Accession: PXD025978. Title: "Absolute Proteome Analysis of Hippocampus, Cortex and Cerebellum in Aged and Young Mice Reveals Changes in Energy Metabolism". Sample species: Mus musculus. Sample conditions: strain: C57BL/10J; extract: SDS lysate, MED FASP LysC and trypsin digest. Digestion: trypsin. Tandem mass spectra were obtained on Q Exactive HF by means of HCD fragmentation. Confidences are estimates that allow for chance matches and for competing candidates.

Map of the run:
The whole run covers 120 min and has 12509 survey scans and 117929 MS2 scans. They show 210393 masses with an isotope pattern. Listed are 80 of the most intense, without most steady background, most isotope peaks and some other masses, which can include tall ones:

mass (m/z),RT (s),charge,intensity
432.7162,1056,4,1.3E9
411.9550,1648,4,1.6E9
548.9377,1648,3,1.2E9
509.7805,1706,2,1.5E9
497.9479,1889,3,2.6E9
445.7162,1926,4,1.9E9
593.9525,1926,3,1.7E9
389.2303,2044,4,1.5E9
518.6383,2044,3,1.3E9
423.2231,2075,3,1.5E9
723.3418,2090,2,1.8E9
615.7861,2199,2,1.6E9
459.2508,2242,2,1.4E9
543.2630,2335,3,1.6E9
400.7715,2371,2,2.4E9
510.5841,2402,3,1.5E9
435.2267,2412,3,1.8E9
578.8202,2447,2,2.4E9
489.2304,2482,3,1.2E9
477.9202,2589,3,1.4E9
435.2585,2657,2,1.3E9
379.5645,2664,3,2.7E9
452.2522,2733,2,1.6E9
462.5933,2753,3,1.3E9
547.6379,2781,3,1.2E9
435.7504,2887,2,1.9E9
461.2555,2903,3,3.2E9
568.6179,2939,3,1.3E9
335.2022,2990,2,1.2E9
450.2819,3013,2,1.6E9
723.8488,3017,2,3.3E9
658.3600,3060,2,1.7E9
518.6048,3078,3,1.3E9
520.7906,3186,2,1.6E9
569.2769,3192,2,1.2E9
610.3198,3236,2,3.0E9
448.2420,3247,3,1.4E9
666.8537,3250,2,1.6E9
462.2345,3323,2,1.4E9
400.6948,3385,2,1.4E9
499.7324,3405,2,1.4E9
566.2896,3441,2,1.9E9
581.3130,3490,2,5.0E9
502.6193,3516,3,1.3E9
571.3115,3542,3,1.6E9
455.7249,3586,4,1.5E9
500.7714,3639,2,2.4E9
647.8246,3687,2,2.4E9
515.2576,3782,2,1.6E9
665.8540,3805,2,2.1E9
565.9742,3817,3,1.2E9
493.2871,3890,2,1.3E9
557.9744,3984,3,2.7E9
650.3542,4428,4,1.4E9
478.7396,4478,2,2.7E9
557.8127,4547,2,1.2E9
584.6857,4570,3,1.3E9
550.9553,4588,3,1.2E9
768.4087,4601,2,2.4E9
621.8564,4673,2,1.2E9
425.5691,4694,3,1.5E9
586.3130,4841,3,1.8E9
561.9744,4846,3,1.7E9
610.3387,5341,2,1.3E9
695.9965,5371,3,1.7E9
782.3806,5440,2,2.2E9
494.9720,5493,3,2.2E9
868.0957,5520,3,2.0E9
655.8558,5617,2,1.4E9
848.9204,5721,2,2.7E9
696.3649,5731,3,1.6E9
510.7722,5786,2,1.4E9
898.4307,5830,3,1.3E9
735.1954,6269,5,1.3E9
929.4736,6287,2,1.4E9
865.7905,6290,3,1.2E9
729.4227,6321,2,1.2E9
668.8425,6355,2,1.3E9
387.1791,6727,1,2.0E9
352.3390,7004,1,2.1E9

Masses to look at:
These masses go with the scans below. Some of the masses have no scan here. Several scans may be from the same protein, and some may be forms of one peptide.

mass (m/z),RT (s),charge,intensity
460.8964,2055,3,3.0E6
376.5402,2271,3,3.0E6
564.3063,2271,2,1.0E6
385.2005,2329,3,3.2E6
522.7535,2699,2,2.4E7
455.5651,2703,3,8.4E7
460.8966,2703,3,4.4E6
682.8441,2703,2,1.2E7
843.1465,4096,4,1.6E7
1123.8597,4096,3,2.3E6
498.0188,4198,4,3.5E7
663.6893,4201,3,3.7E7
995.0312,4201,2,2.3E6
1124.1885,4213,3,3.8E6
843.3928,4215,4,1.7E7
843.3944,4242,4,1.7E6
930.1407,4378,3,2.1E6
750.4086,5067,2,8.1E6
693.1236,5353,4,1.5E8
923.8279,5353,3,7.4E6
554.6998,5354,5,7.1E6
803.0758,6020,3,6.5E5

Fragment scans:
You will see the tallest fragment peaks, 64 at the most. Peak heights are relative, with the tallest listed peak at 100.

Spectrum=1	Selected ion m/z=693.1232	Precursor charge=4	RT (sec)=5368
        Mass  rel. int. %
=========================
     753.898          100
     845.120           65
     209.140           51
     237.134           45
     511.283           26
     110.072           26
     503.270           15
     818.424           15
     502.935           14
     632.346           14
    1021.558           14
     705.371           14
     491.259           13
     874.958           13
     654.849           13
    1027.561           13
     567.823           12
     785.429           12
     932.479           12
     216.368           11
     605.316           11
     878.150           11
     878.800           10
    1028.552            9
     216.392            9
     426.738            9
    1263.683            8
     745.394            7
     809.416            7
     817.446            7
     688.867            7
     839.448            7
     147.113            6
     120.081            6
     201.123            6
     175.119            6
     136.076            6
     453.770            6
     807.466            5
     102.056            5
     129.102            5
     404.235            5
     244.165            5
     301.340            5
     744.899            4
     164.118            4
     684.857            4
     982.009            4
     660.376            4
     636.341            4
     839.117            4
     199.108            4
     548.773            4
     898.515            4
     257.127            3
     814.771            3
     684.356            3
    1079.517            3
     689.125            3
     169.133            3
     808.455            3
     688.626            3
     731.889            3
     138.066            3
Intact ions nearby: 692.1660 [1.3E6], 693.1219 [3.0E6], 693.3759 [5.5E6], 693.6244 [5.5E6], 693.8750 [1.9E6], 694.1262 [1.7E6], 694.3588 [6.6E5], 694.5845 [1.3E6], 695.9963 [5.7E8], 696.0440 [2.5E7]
Hits:
1. HVPRAVFVDLEPTVIDEVRTGTYR (prob. 0.99)
Fragment assignments: y1 175.119, y7^2+ 426.738, y8^2+ 491.259, y9^2+ 548.773, y10^2+ 605.316, y11^2+ 654.849, y12^2+ 705.371, y13^2+ 753.898, y13^3+ 502.935, y14^2+ 818.424, y15^2+ 874.958, y16^2+ 932.479, y17^2+ 982.009, y22^3+ 845.120, b2 237.134, b7 807.466, b7^2+ 404.235, b8^2+ 453.770, b9 1021.558, b9^2+ 511.283, b10^2+ 567.823, b11 1263.683, b11^2+ 632.346, y9-NH3 1079.517, y13-H2O^2+ 744.899, y14-H2O^2+ 809.416, a2 209.140, precursor-H2O^4+ 688.626, precursor-NH3^4+ 688.867, internal-PT 199.108, internal-TV 201.123, imm E 102.056, imm H 110.072, imm F 120.081, imm Y 136.076, y13^3+ iso1 503.270, y13-H2O^2+ iso1 745.394

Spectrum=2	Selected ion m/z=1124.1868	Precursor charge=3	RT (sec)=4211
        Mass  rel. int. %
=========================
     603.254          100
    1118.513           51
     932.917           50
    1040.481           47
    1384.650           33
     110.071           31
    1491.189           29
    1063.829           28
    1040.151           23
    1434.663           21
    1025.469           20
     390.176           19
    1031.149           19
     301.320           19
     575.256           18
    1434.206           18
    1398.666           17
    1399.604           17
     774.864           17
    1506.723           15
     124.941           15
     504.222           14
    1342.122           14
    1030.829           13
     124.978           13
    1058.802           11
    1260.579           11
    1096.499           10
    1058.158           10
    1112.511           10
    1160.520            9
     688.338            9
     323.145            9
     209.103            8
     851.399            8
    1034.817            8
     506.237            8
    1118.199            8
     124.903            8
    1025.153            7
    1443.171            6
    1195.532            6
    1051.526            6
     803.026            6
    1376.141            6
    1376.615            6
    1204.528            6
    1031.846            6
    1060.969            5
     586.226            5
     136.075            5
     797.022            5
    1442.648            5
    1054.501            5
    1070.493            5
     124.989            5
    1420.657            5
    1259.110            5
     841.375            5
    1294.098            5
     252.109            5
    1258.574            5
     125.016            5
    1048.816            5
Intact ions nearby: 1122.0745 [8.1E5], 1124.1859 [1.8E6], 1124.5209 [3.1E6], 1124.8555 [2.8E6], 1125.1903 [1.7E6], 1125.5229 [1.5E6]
Hits:
1. RAEMN(+0.98)GLAAQGRYEGSGDGGAAAQSLYIANHAY (prob. 0.90)
Fragment assignments: y3 390.176, y4 504.222, y5 575.256, y6 688.338, y7 851.399, y9 1051.526, y15 1506.723, y28^2+ 1384.650, b5 603.254, b14^2+ 774.864, b18^2+ 932.917, b21^2+ 1025.469, b22^2+ 1060.969, b23^2+ 1096.499, b24^2+ 1160.520, b26^2+ 1260.579, b27^2+ 1342.122, b28^2+ 1398.666, b30^2+ 1491.189, y28-NH3^2+ 1376.141, b5-NH3 586.226, b25-NH3^2+ 1195.532, precursor-H2O^3+ 1118.199, precursor-NH3^3+ 1118.513, internal-HA 209.103, internal-NH 252.109, internal-ANH 323.145, internal-GRYE 506.237, imm H 110.071, imm Y 136.075

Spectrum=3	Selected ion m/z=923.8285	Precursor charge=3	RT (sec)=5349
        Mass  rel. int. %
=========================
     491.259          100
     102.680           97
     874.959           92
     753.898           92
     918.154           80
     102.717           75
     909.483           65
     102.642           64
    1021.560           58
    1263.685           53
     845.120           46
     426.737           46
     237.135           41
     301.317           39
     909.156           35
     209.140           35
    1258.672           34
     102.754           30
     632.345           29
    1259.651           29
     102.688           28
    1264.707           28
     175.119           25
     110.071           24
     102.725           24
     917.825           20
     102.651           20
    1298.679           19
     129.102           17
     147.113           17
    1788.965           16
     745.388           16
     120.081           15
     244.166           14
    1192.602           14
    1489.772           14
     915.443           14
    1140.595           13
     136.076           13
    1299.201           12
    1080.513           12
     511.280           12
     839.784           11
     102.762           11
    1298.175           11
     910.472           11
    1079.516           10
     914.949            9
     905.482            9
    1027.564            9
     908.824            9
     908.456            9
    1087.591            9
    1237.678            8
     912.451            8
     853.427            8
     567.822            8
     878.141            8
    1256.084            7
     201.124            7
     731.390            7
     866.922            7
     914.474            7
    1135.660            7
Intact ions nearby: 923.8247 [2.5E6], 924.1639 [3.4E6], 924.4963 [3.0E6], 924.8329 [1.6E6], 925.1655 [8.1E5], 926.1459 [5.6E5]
Same neutral mass as scan 1, at another charge and at about the same time. Recurring here: scan 1's b11, b11^2+, y1, y7^2+, y8^2+, y13^2+, y15^2+ and y22^3+.
Hits:
1. HVPRAVFVDLEPTVIDEVRTGTYR (prob. 0.90)
Fragment assignments: y1 175.119, y7^2+ 426.737, y8^2+ 491.259, y13^2+ 753.898, y15^2+ 874.959, y20^2+ 1140.595, y22^3+ 845.120, y23^3+ 878.141, b2 237.135, b9 1021.560, b9^2+ 511.280, b10^2+ 567.822, b11 1263.685, b11^2+ 632.345, b13^2+ 731.390, b16 1788.965, b23^2+ 1298.175, y9-NH3 1079.516, y10-NH3 1192.602, y13-NH3 1489.772, y13-NH3^2+ 745.388, y22-NH3^2+ 1258.672, a2 209.140, precursor-H2O^3+ 917.825, precursor-NH3^3+ 918.154, internal-TV 201.124, imm H 110.071, imm F 120.081, imm Y 136.076, y9-NH3 iso1 1080.513, b23^2+ iso1 1298.679

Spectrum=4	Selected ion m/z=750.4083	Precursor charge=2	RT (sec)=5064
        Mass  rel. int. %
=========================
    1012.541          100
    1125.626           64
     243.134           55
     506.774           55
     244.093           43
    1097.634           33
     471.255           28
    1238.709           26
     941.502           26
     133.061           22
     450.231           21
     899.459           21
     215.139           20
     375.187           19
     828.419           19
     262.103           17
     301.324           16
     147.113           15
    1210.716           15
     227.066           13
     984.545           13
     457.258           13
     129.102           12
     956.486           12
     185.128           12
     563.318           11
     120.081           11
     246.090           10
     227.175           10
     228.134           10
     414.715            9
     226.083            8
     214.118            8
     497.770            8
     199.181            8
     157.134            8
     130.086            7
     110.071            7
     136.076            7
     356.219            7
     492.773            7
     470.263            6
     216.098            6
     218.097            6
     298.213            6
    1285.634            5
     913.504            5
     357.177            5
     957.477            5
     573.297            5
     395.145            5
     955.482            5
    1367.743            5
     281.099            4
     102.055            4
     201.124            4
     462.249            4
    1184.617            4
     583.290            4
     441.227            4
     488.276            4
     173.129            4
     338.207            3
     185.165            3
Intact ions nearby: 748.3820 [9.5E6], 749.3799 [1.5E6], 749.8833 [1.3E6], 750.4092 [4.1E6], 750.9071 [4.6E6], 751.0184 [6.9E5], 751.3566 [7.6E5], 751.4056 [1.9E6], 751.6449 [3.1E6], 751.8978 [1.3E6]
Hits:
1. ISDRTPSALAILEN (prob. 0.99)
Fragment assignments: y1 133.061, y2 262.103, y3 375.187, y4 488.276, b2 201.124, b5 573.297, b8 828.419, b8^2+ 414.715, b9 941.502, b9^2+ 471.255, b10 1012.541, b10^2+ 506.774, b11 1125.626, b11^2+ 563.318, b12 1238.709, b13 1367.743, y2-H2O 244.093, y3-H2O 357.177, y4-H2O 470.263, b9-H2O^2+ 462.249, b10-H2O^2+ 497.770, a2 173.129, a9 913.504, a10 984.545, a11 1097.634, a12 1210.716, internal-AL-CO 157.134, internal-AL 185.128, internal-IL-CO 199.181, internal-LE-CO 215.139, internal-IL 227.175, internal-LE 243.134, internal-LAI 298.213, internal-ILE-H2O 338.207, internal-ILE 356.219, imm E 102.055

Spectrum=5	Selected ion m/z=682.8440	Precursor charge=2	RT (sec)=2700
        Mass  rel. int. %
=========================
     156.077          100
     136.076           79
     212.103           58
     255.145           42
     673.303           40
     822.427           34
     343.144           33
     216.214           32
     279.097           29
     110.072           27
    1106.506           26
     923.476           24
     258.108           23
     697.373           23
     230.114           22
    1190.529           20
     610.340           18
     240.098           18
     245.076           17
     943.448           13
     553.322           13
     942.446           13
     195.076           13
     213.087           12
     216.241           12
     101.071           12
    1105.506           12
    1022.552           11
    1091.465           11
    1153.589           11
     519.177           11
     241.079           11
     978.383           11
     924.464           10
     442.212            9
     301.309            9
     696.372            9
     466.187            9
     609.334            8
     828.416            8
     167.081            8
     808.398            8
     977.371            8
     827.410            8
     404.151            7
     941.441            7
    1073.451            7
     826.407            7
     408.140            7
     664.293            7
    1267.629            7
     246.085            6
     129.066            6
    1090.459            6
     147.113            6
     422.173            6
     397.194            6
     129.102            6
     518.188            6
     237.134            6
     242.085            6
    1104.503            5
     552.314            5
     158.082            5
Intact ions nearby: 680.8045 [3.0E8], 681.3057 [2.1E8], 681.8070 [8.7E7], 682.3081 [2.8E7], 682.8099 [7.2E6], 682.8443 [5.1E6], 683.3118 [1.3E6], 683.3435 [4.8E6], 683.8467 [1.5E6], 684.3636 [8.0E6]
Hits:
1. PNMVTPGHACPIK (prob. 0.99)
Fragment assignments: y1 147.113, y8 822.427, y9 923.476, y10 1022.552, y11 1153.589, y12 1267.629, b2 212.103, b3 343.144, b4 442.212, y1-H2O 129.102, b2-NH3 195.076, internal-PGHAC 466.187, imm H 110.072

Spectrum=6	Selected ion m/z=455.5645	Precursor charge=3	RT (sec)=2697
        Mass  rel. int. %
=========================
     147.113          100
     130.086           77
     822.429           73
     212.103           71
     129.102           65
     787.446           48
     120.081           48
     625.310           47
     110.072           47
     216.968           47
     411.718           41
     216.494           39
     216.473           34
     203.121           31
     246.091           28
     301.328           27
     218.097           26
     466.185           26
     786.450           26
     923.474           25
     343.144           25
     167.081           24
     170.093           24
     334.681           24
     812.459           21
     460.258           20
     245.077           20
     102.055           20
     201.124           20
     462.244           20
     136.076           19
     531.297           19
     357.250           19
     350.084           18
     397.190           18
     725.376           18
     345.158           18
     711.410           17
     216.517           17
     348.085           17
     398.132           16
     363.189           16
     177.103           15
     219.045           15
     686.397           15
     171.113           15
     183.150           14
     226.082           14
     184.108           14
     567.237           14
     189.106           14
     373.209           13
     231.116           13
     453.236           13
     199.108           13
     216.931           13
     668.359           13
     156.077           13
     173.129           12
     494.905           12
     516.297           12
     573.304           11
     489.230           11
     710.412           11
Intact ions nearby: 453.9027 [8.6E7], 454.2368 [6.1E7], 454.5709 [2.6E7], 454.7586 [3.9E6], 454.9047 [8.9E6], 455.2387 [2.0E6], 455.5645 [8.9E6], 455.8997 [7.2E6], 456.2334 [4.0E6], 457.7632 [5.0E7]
The same neutral mass as scan 5, at another charge and at about the same time. Shared peaks include that scan's b2, b3, y1, y8 and y9.
Hits:
1. PNMVTPGHACPIK (prob. 0.99)
Fragment assignments: y1 147.113, y3 357.250, y4 460.258, y5 531.297, y6 668.359, y6^2+ 334.681, y7 725.376, y7^2+ 363.189, y8 822.429, y8^2+ 411.718, y9 923.474, y9^2+ 462.244, b2 212.103, b3 343.144, y1-H2O 129.102, y1-NH3 130.086, y9-H2O^2+ 453.236, y12-H2O^2+ 625.310, a2 184.108, internal-TP-CO 171.113, internal-VT-CO 173.129, internal-TP 199.108, internal-VT 201.124, internal-MV-CO 203.121, internal-NM-CO 218.097, internal-MV 231.116, internal-NM 246.091, internal-NMV 345.158, internal-PGHAC 466.185, imm H 110.072

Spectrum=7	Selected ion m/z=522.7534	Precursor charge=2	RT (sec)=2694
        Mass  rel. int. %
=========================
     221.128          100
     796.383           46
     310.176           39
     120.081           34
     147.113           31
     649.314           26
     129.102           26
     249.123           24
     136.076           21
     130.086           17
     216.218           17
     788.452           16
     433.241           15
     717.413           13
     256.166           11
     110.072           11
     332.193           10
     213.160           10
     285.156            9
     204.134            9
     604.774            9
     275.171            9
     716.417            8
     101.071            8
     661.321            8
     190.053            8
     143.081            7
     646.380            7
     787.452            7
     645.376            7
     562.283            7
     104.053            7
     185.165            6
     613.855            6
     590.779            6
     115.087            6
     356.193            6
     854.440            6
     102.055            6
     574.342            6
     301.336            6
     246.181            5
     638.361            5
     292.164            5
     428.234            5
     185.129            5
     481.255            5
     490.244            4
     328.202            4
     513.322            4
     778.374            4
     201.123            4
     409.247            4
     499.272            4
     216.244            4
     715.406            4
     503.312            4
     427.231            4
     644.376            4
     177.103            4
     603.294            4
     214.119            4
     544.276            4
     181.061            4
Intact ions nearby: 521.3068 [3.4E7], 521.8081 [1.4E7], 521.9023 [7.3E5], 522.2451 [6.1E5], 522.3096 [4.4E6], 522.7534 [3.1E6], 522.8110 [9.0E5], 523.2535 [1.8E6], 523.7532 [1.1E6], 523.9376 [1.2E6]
Hits:
1. TFFSETGAGK (prob. 0.99)
Fragment assignments: y1 147.113, y2 204.134, y3 275.171, y4 332.193, y5 433.241, y6 562.283, y7 649.314, y8 796.383, b2 249.123, y1-H2O 129.102, y1-NH3 130.086, y6-H2O 544.276, y8-H2O 778.374, a2 221.128, imm E 102.055, imm F 120.081

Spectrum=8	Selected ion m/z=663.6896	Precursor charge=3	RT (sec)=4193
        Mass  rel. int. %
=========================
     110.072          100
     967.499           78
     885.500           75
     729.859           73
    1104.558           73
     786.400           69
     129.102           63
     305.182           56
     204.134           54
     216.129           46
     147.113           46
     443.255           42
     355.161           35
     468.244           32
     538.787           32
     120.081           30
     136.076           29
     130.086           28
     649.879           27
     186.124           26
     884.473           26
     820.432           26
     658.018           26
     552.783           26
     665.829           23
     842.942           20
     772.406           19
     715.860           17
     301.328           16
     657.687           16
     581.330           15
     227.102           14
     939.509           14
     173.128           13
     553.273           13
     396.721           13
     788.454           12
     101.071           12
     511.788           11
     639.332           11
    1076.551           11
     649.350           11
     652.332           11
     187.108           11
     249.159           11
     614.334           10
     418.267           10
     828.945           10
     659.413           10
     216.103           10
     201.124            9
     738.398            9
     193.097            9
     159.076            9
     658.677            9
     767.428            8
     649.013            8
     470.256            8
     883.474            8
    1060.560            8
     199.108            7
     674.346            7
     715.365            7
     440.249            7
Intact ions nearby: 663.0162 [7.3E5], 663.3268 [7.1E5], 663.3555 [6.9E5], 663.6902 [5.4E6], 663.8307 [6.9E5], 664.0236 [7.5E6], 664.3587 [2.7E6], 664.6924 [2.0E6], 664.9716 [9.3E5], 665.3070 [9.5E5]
Hits:
1. TGTYRQLFHPEQLITGK (prob. 0.99)
Fragment assignments: y1 147.113, y2 204.134, y3 305.182, y4 418.267, y6 659.413, y7 788.454, y8 885.500, y8^2+ 443.255, y9^2+ 511.788, b2 159.076, b7 820.432, b8 967.499, b9 1104.558, b9^2+ 552.783, b11^2+ 665.829, b12^2+ 729.859, b13^2+ 786.400, b14^2+ 842.942, y1-H2O 129.102, y1-NH3 130.086, y2-H2O 186.124, y2-NH3 187.108, y4-NH3^2+ 201.124, a8 939.509, precursor-H2O^3+ 657.687, precursor-NH3^3+ 658.018, internal-PE-CO 199.108, internal-PE 227.102, internal-PEQ 355.161, internal-PEQL 468.244, internal-PEQLI 581.330, imm Q 101.071, imm H 110.072, imm F 120.081, imm Y 136.076

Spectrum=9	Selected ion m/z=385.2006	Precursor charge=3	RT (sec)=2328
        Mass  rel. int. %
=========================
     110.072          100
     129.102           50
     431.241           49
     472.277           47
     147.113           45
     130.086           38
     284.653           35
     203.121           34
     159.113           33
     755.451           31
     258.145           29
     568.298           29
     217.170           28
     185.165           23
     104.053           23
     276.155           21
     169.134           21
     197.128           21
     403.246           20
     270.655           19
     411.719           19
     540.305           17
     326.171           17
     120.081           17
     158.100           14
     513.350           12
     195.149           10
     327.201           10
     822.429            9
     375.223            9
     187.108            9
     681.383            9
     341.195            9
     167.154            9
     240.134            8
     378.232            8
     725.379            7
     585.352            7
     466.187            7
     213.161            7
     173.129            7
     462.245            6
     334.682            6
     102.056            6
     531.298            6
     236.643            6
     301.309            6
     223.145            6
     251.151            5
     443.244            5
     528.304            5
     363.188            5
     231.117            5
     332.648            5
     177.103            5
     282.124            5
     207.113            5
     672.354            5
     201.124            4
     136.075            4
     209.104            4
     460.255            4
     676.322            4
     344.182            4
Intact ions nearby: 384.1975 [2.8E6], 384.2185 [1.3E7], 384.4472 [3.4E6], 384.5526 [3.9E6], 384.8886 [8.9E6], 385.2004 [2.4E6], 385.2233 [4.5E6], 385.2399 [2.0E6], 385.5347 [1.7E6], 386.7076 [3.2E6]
Relative to scan 6, the neutral mass is about 211.09 Da lighter. The peaks in common include that scan's y4, y5, y6^2+, y7, y7^2+, y8, y8^2+ and y9^2+.
Hits:
1. MVTPGHACPIK (prob. 0.99)
Fragment assignments: y1 147.113, y4 460.255, y5 531.298, y6^2+ 334.682, y7 725.379, y7^2+ 363.188, y8 822.429, y8^2+ 411.719, y9^2+ 462.245, b2 231.117, y1-H2O 129.102, y1-NH3 130.086, y6-NH3^2+ 326.171, b7-H2O 676.322, a2 203.121, internal-PGHAC 466.187, imm M 104.053, imm H 110.072

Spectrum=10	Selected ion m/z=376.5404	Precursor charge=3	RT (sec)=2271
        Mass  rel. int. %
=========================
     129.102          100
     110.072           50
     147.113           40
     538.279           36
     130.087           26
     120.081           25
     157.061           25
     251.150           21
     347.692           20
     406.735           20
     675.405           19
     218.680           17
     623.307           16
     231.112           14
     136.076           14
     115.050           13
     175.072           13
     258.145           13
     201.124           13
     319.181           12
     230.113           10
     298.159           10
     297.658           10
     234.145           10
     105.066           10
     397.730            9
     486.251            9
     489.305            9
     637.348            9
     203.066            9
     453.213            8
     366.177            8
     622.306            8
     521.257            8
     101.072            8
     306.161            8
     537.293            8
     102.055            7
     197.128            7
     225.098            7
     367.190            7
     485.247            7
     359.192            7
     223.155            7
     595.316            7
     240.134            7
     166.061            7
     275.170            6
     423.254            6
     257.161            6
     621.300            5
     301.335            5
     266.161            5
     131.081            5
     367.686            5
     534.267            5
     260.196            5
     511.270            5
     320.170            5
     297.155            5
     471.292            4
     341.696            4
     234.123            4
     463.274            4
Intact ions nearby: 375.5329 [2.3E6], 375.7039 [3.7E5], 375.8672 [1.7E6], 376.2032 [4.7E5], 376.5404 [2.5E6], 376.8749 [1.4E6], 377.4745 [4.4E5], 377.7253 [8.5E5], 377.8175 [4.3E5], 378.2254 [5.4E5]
Hits:
1. SDLHSVLTQK (prob. 0.99)
Fragment assignments: y1 147.113, y2 275.170, y4 489.305, y6 675.405, y7^2+ 406.735, y8^2+ 463.274, b2 203.066, b4 453.213, y1-H2O 129.102, y1-NH3 130.087, y2-H2O 257.161, y2-NH3 258.145, y3-NH3 359.192, y4-H2O 471.292, y7-H2O^2+ 397.730, b6-H2O 621.300, a2 175.072, internal-DLH 366.177, imm Q 101.072, imm H 110.072

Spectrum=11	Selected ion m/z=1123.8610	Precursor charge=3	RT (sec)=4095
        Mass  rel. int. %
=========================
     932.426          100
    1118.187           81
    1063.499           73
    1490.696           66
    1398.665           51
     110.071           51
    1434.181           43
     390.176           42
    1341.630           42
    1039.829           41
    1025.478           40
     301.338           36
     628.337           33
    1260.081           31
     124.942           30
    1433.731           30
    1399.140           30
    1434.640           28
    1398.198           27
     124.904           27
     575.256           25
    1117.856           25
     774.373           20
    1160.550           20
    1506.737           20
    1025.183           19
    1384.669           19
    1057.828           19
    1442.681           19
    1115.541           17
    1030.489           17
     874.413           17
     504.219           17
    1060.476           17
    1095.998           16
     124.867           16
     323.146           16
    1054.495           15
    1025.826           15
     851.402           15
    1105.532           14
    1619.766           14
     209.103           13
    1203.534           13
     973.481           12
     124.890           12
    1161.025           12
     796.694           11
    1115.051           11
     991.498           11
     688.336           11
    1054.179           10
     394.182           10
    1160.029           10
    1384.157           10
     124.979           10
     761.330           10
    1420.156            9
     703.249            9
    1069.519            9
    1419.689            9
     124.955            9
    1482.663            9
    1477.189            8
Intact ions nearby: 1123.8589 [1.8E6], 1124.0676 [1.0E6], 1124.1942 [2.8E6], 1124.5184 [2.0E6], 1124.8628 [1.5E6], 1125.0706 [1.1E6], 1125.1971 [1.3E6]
Compared with scan 2, this peptide measures about 0.98 Da lighter. Recurring here: scan 2's y3, y4, y5, y6, y7, y15 and y28^2+. Moved by the same mass, divided by the ion's charge: scan 2's b14^2+ to 774.373, b18^2+ to 932.426, b22^2+ to 1060.476, b23^2+ to 1095.998, b24^2+ to 1160.029.
Hits:
1. RAEMNGLAAQGRYEGSGDGGAAAQSLYIANHAY (prob. 0.90)
Fragment assignments: y3 390.176, y4 504.219, y5 575.256, y6 688.336, y7 851.402, y15 1506.737, y28^2+ 1384.669, b14^2+ 774.373, b18^2+ 932.426, b22^2+ 1060.476, b23^2+ 1095.998, b24^2+ 1160.029, b25^2+ 1203.534, b26^2+ 1260.081, b27^2+ 1341.630, b30^2+ 1490.696, y18-H2O^2+ 874.413, b10-NH3 1025.478, precursor-H2O^3+ 1117.856, precursor-NH3^3+ 1118.187, internal-HA 209.103, internal-ANH 323.146, internal-ANHA 394.182, imm H 110.071

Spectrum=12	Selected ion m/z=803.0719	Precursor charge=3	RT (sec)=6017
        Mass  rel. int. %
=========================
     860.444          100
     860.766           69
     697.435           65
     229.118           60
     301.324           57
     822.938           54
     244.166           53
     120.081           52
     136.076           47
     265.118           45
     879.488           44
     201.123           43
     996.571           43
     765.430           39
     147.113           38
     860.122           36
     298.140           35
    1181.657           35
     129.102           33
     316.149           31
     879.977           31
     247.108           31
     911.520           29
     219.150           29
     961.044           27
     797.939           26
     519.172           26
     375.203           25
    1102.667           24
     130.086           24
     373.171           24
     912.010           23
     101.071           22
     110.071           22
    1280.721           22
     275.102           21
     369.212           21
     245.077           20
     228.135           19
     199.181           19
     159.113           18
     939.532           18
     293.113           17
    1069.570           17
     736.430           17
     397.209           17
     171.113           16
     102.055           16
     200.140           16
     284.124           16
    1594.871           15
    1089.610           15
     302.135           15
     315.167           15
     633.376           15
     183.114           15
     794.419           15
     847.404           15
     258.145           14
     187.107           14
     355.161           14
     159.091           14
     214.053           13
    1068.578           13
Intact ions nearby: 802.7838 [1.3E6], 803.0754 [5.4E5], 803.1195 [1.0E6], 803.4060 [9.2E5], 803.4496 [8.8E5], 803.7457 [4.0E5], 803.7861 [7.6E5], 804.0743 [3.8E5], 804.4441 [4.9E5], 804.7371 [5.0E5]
Hits:
1. EYEDLLDYTYPLRPGPQLPK (prob. 0.90)
Fragment assignments: y1 147.113, y2 244.166, y7 736.430, y10 1102.667, y11^2+ 633.376, y13^2+ 765.430, y14^2+ 822.938, y15^2+ 879.488, b2 293.113, y1-H2O 129.102, y1-NH3 130.086, b2-H2O 275.102, b4-H2O 519.172, a1 102.055, a2 265.118, imm Q 101.071, imm Y 136.076

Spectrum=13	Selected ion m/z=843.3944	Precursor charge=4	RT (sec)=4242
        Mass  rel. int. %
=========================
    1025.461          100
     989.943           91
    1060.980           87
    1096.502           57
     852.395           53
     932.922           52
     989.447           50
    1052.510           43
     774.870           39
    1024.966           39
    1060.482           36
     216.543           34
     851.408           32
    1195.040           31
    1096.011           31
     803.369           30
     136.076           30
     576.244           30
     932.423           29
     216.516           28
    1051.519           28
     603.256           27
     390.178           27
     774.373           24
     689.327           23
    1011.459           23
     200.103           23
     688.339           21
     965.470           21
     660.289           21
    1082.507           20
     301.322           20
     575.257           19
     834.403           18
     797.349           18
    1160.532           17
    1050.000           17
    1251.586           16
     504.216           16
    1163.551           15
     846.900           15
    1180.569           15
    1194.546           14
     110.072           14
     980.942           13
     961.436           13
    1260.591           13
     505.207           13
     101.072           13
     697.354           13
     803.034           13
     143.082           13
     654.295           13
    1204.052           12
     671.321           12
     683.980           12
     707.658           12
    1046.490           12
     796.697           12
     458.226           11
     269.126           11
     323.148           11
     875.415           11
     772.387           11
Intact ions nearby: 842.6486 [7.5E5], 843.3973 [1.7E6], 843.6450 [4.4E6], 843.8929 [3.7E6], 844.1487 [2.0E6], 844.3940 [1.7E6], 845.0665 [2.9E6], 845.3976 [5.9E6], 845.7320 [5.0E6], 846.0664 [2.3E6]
The same neutral mass as scan 2, in a different charge state. Shared peaks include that scan's b24^2+, b26^2+, y3, y4, y5, y6, y7 and y9.
Hits:
1. RAEMN(+0.98)GLAAQGRYEGSGDGGAAAQSLYIANHAY (prob. 0.99)
Fragment assignments: y3 390.178, y4 504.216, y5 575.257, y6 688.339, y7 851.408, y9 1051.519, b5 603.256, b6 660.289, b9^2+ 458.226, b14^2+ 774.870, b15^2+ 803.369, b16^2+ 846.900, b17^2+ 875.415, b18^2+ 932.922, b19^2+ 961.436, b20^2+ 989.943, b21^2+ 1025.461, b21^3+ 683.980, b22^2+ 1060.980, b22^3+ 707.658, b23^2+ 1096.502, b24^2+ 1160.532, b25^2+ 1204.052, b25^3+ 803.034, b26^2+ 1260.591, y6-NH3 671.321, b11-H2O 1082.507, b20-H2O^2+ 980.942, b25-H2O^2+ 1195.040, b26-H2O^2+ 1251.586, internal-AA 143.082, internal-AQ 200.103, internal-ANH 323.148, imm Q 101.072, imm H 110.072, imm Y 136.076

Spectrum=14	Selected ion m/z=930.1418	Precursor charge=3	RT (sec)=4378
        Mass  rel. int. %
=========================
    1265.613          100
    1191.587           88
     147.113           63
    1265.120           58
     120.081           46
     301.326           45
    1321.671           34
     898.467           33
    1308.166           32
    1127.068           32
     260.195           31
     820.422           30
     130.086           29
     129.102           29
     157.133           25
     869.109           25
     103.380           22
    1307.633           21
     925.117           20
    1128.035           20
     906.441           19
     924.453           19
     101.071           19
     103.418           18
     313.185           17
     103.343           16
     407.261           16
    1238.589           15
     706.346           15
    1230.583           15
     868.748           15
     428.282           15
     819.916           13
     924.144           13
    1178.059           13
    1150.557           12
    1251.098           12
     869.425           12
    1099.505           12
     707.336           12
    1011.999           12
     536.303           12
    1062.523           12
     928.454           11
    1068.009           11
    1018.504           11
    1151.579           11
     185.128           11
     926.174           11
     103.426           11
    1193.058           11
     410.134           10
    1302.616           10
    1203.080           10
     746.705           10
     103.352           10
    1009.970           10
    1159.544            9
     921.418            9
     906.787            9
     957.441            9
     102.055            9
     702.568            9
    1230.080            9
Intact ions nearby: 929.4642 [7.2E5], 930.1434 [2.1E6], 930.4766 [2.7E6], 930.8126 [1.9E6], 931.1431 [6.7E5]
Hits:
1. ALQASALNAWRGQRDNAGAATEEFIK (prob. 0.90)
Fragment assignments: y1 147.113, y2 260.195, y3 407.261, y4 536.303, y11 1150.557, y12 1265.613, y22^2+ 1203.080, y23^2+ 1238.589, y24^2+ 1302.616, b2 185.128, b3 313.185, b15^2+ 819.916, b20^2+ 1011.999, b21^2+ 1062.523, b22^2+ 1127.068, b23^2+ 1191.587, b24^2+ 1265.120, b25^2+ 1321.671, y1-H2O 129.102, y1-NH3 130.086, y7-NH3 820.422, y10-H2O 1018.504, y23-NH3^2+ 1230.080, a2 157.133, precursor-H2O^3+ 924.144, precursor-NH3^3+ 924.453, imm Q 101.071, imm E 102.055, imm F 120.081, y23-NH3^2+ iso1 1230.583

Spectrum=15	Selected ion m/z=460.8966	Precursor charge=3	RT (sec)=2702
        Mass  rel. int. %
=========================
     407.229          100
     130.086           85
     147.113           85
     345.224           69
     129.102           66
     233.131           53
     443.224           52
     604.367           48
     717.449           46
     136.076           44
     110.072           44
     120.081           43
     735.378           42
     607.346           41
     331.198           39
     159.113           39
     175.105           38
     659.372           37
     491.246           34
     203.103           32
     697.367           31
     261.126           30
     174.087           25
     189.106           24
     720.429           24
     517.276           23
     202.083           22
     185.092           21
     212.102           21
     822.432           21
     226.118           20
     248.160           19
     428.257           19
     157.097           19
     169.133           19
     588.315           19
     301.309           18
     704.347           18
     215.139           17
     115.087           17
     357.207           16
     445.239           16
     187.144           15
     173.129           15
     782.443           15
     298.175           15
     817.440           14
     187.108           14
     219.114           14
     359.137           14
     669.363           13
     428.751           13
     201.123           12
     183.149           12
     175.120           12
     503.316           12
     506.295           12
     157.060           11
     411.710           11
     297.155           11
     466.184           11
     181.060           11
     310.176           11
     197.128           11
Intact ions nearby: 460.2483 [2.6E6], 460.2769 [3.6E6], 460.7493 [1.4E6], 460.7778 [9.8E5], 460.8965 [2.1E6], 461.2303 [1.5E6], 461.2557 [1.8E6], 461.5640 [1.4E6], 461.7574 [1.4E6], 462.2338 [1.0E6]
Hits:
1. PNM(+15.99)VTPGHACPIK (prob. 0.35)
2. anything else (prob. 0.65)
Fragment assignments: y1 147.113, y8 822.432, y8^2+ 411.710, b2 212.102, b3 359.137, y1-H2O 129.102, y1-NH3 130.086, y4-NH3 443.224, imm H 110.072

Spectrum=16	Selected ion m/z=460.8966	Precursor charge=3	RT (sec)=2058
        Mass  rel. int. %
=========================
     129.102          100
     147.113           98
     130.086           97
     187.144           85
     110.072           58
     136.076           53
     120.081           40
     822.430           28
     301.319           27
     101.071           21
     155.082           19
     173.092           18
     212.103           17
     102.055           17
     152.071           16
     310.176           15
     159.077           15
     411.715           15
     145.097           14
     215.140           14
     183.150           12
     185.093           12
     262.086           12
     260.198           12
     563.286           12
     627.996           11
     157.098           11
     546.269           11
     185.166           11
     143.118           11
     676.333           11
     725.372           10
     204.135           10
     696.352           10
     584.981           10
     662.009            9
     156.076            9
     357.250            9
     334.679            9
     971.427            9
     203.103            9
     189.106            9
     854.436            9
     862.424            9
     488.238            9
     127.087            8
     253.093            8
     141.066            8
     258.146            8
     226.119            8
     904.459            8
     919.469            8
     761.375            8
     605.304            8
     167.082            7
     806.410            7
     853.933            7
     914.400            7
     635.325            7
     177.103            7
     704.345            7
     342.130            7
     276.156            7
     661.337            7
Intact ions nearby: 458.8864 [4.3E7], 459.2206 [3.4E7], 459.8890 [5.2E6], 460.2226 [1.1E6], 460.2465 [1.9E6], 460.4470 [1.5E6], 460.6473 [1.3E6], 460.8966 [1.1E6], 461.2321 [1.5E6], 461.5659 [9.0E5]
Relative to scan 5, this peptide measures about 15.99 Da heavier. The peaks in common include that scan's b2, y1 and y8.
Hits:
1. PNM(+15.99)VTPGHACPIK (prob. 0.99)
Fragment assignments: y1 147.113, y2 260.198, y3 357.250, y6^2+ 334.679, y7 725.372, y8 822.430, y8^2+ 411.715, b2 212.103, y1-H2O 129.102, y1-NH3 130.086, imm H 110.072

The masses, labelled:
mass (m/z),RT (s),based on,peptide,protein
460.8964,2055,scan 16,PNM(+15.99)VTPGHACPIK,Aldoc
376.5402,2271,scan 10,SDLHSVLTQK,Atg16l1
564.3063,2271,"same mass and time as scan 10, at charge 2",SDLHSVLTQK,Atg16l1
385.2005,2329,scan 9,MVTPGHACPIK,Aldoc
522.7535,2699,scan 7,TFFSETGAGK,Tuba1a (or a close relative)
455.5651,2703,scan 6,PNMVTPGHACPIK,Aldoc
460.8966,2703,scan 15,PNM(+15.99)VTPGHACPIK (only a guess),"Aldoc, if the peptide is right"
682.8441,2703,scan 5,PNMVTPGHACPIK,Aldoc
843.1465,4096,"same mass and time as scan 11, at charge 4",RAEMNGLAAQGRYEGSGDGGAAAQSLYIANHAY,Aldoc
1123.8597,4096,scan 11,RAEMNGLAAQGRYEGSGDGGAAAQSLYIANHAY,Aldoc
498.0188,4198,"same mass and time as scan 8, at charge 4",TGTYRQLFHPEQLITGK,Tuba1a (or a close relative)
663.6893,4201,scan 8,TGTYRQLFHPEQLITGK,Tuba1a (or a close relative)
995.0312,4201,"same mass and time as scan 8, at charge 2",TGTYRQLFHPEQLITGK,Tuba1a (or a close relative)
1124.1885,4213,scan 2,RAEMN(+0.98)GLAAQGRYEGSGDGGAAAQSLYIANHAY,Aldoc
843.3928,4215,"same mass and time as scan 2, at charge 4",RAEMN(+0.98)GLAAQGRYEGSGDGGAAAQSLYIANHAY,Aldoc
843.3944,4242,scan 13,RAEMN(+0.98)GLAAQGRYEGSGDGGAAAQSLYIANHAY,Aldoc
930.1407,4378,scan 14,ALQASALNAWRGQRDNAGAATEEFIK,Aldoc
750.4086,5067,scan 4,ISDRTPSALAILEN,Aldoc
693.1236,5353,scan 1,HVPRAVFVDLEPTVIDEVRTGTYR,Tuba1a (or a close relative)
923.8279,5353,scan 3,HVPRAVFVDLEPTVIDEVRTGTYR,Tuba1a (or a close relative)
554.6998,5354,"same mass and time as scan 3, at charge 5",HVPRAVFVDLEPTVIDEVRTGTYR,Tuba1a (or a close relative)
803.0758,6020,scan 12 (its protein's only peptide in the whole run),EYEDLLDYTYPLRPGPQLPK,Cep68 (rests on one peptide)

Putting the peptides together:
- Scans 1, 3, 7 and 8: 3 peptides of Tubulin alpha-1A chain (Tuba1a, P68369). These scans cover residues 51-96 of its 451 residues. Each could also come from a close relative.
- Scans 2, 4, 5, 6, 9, 11, 13, 14 and 16: 5 peptides of Fructose-bisphosphate aldolase C (Aldoc, P05063). These scans cover residues 154-167, 231-243 and 305-363 of its 363 residues. Scan 15 may belong here too.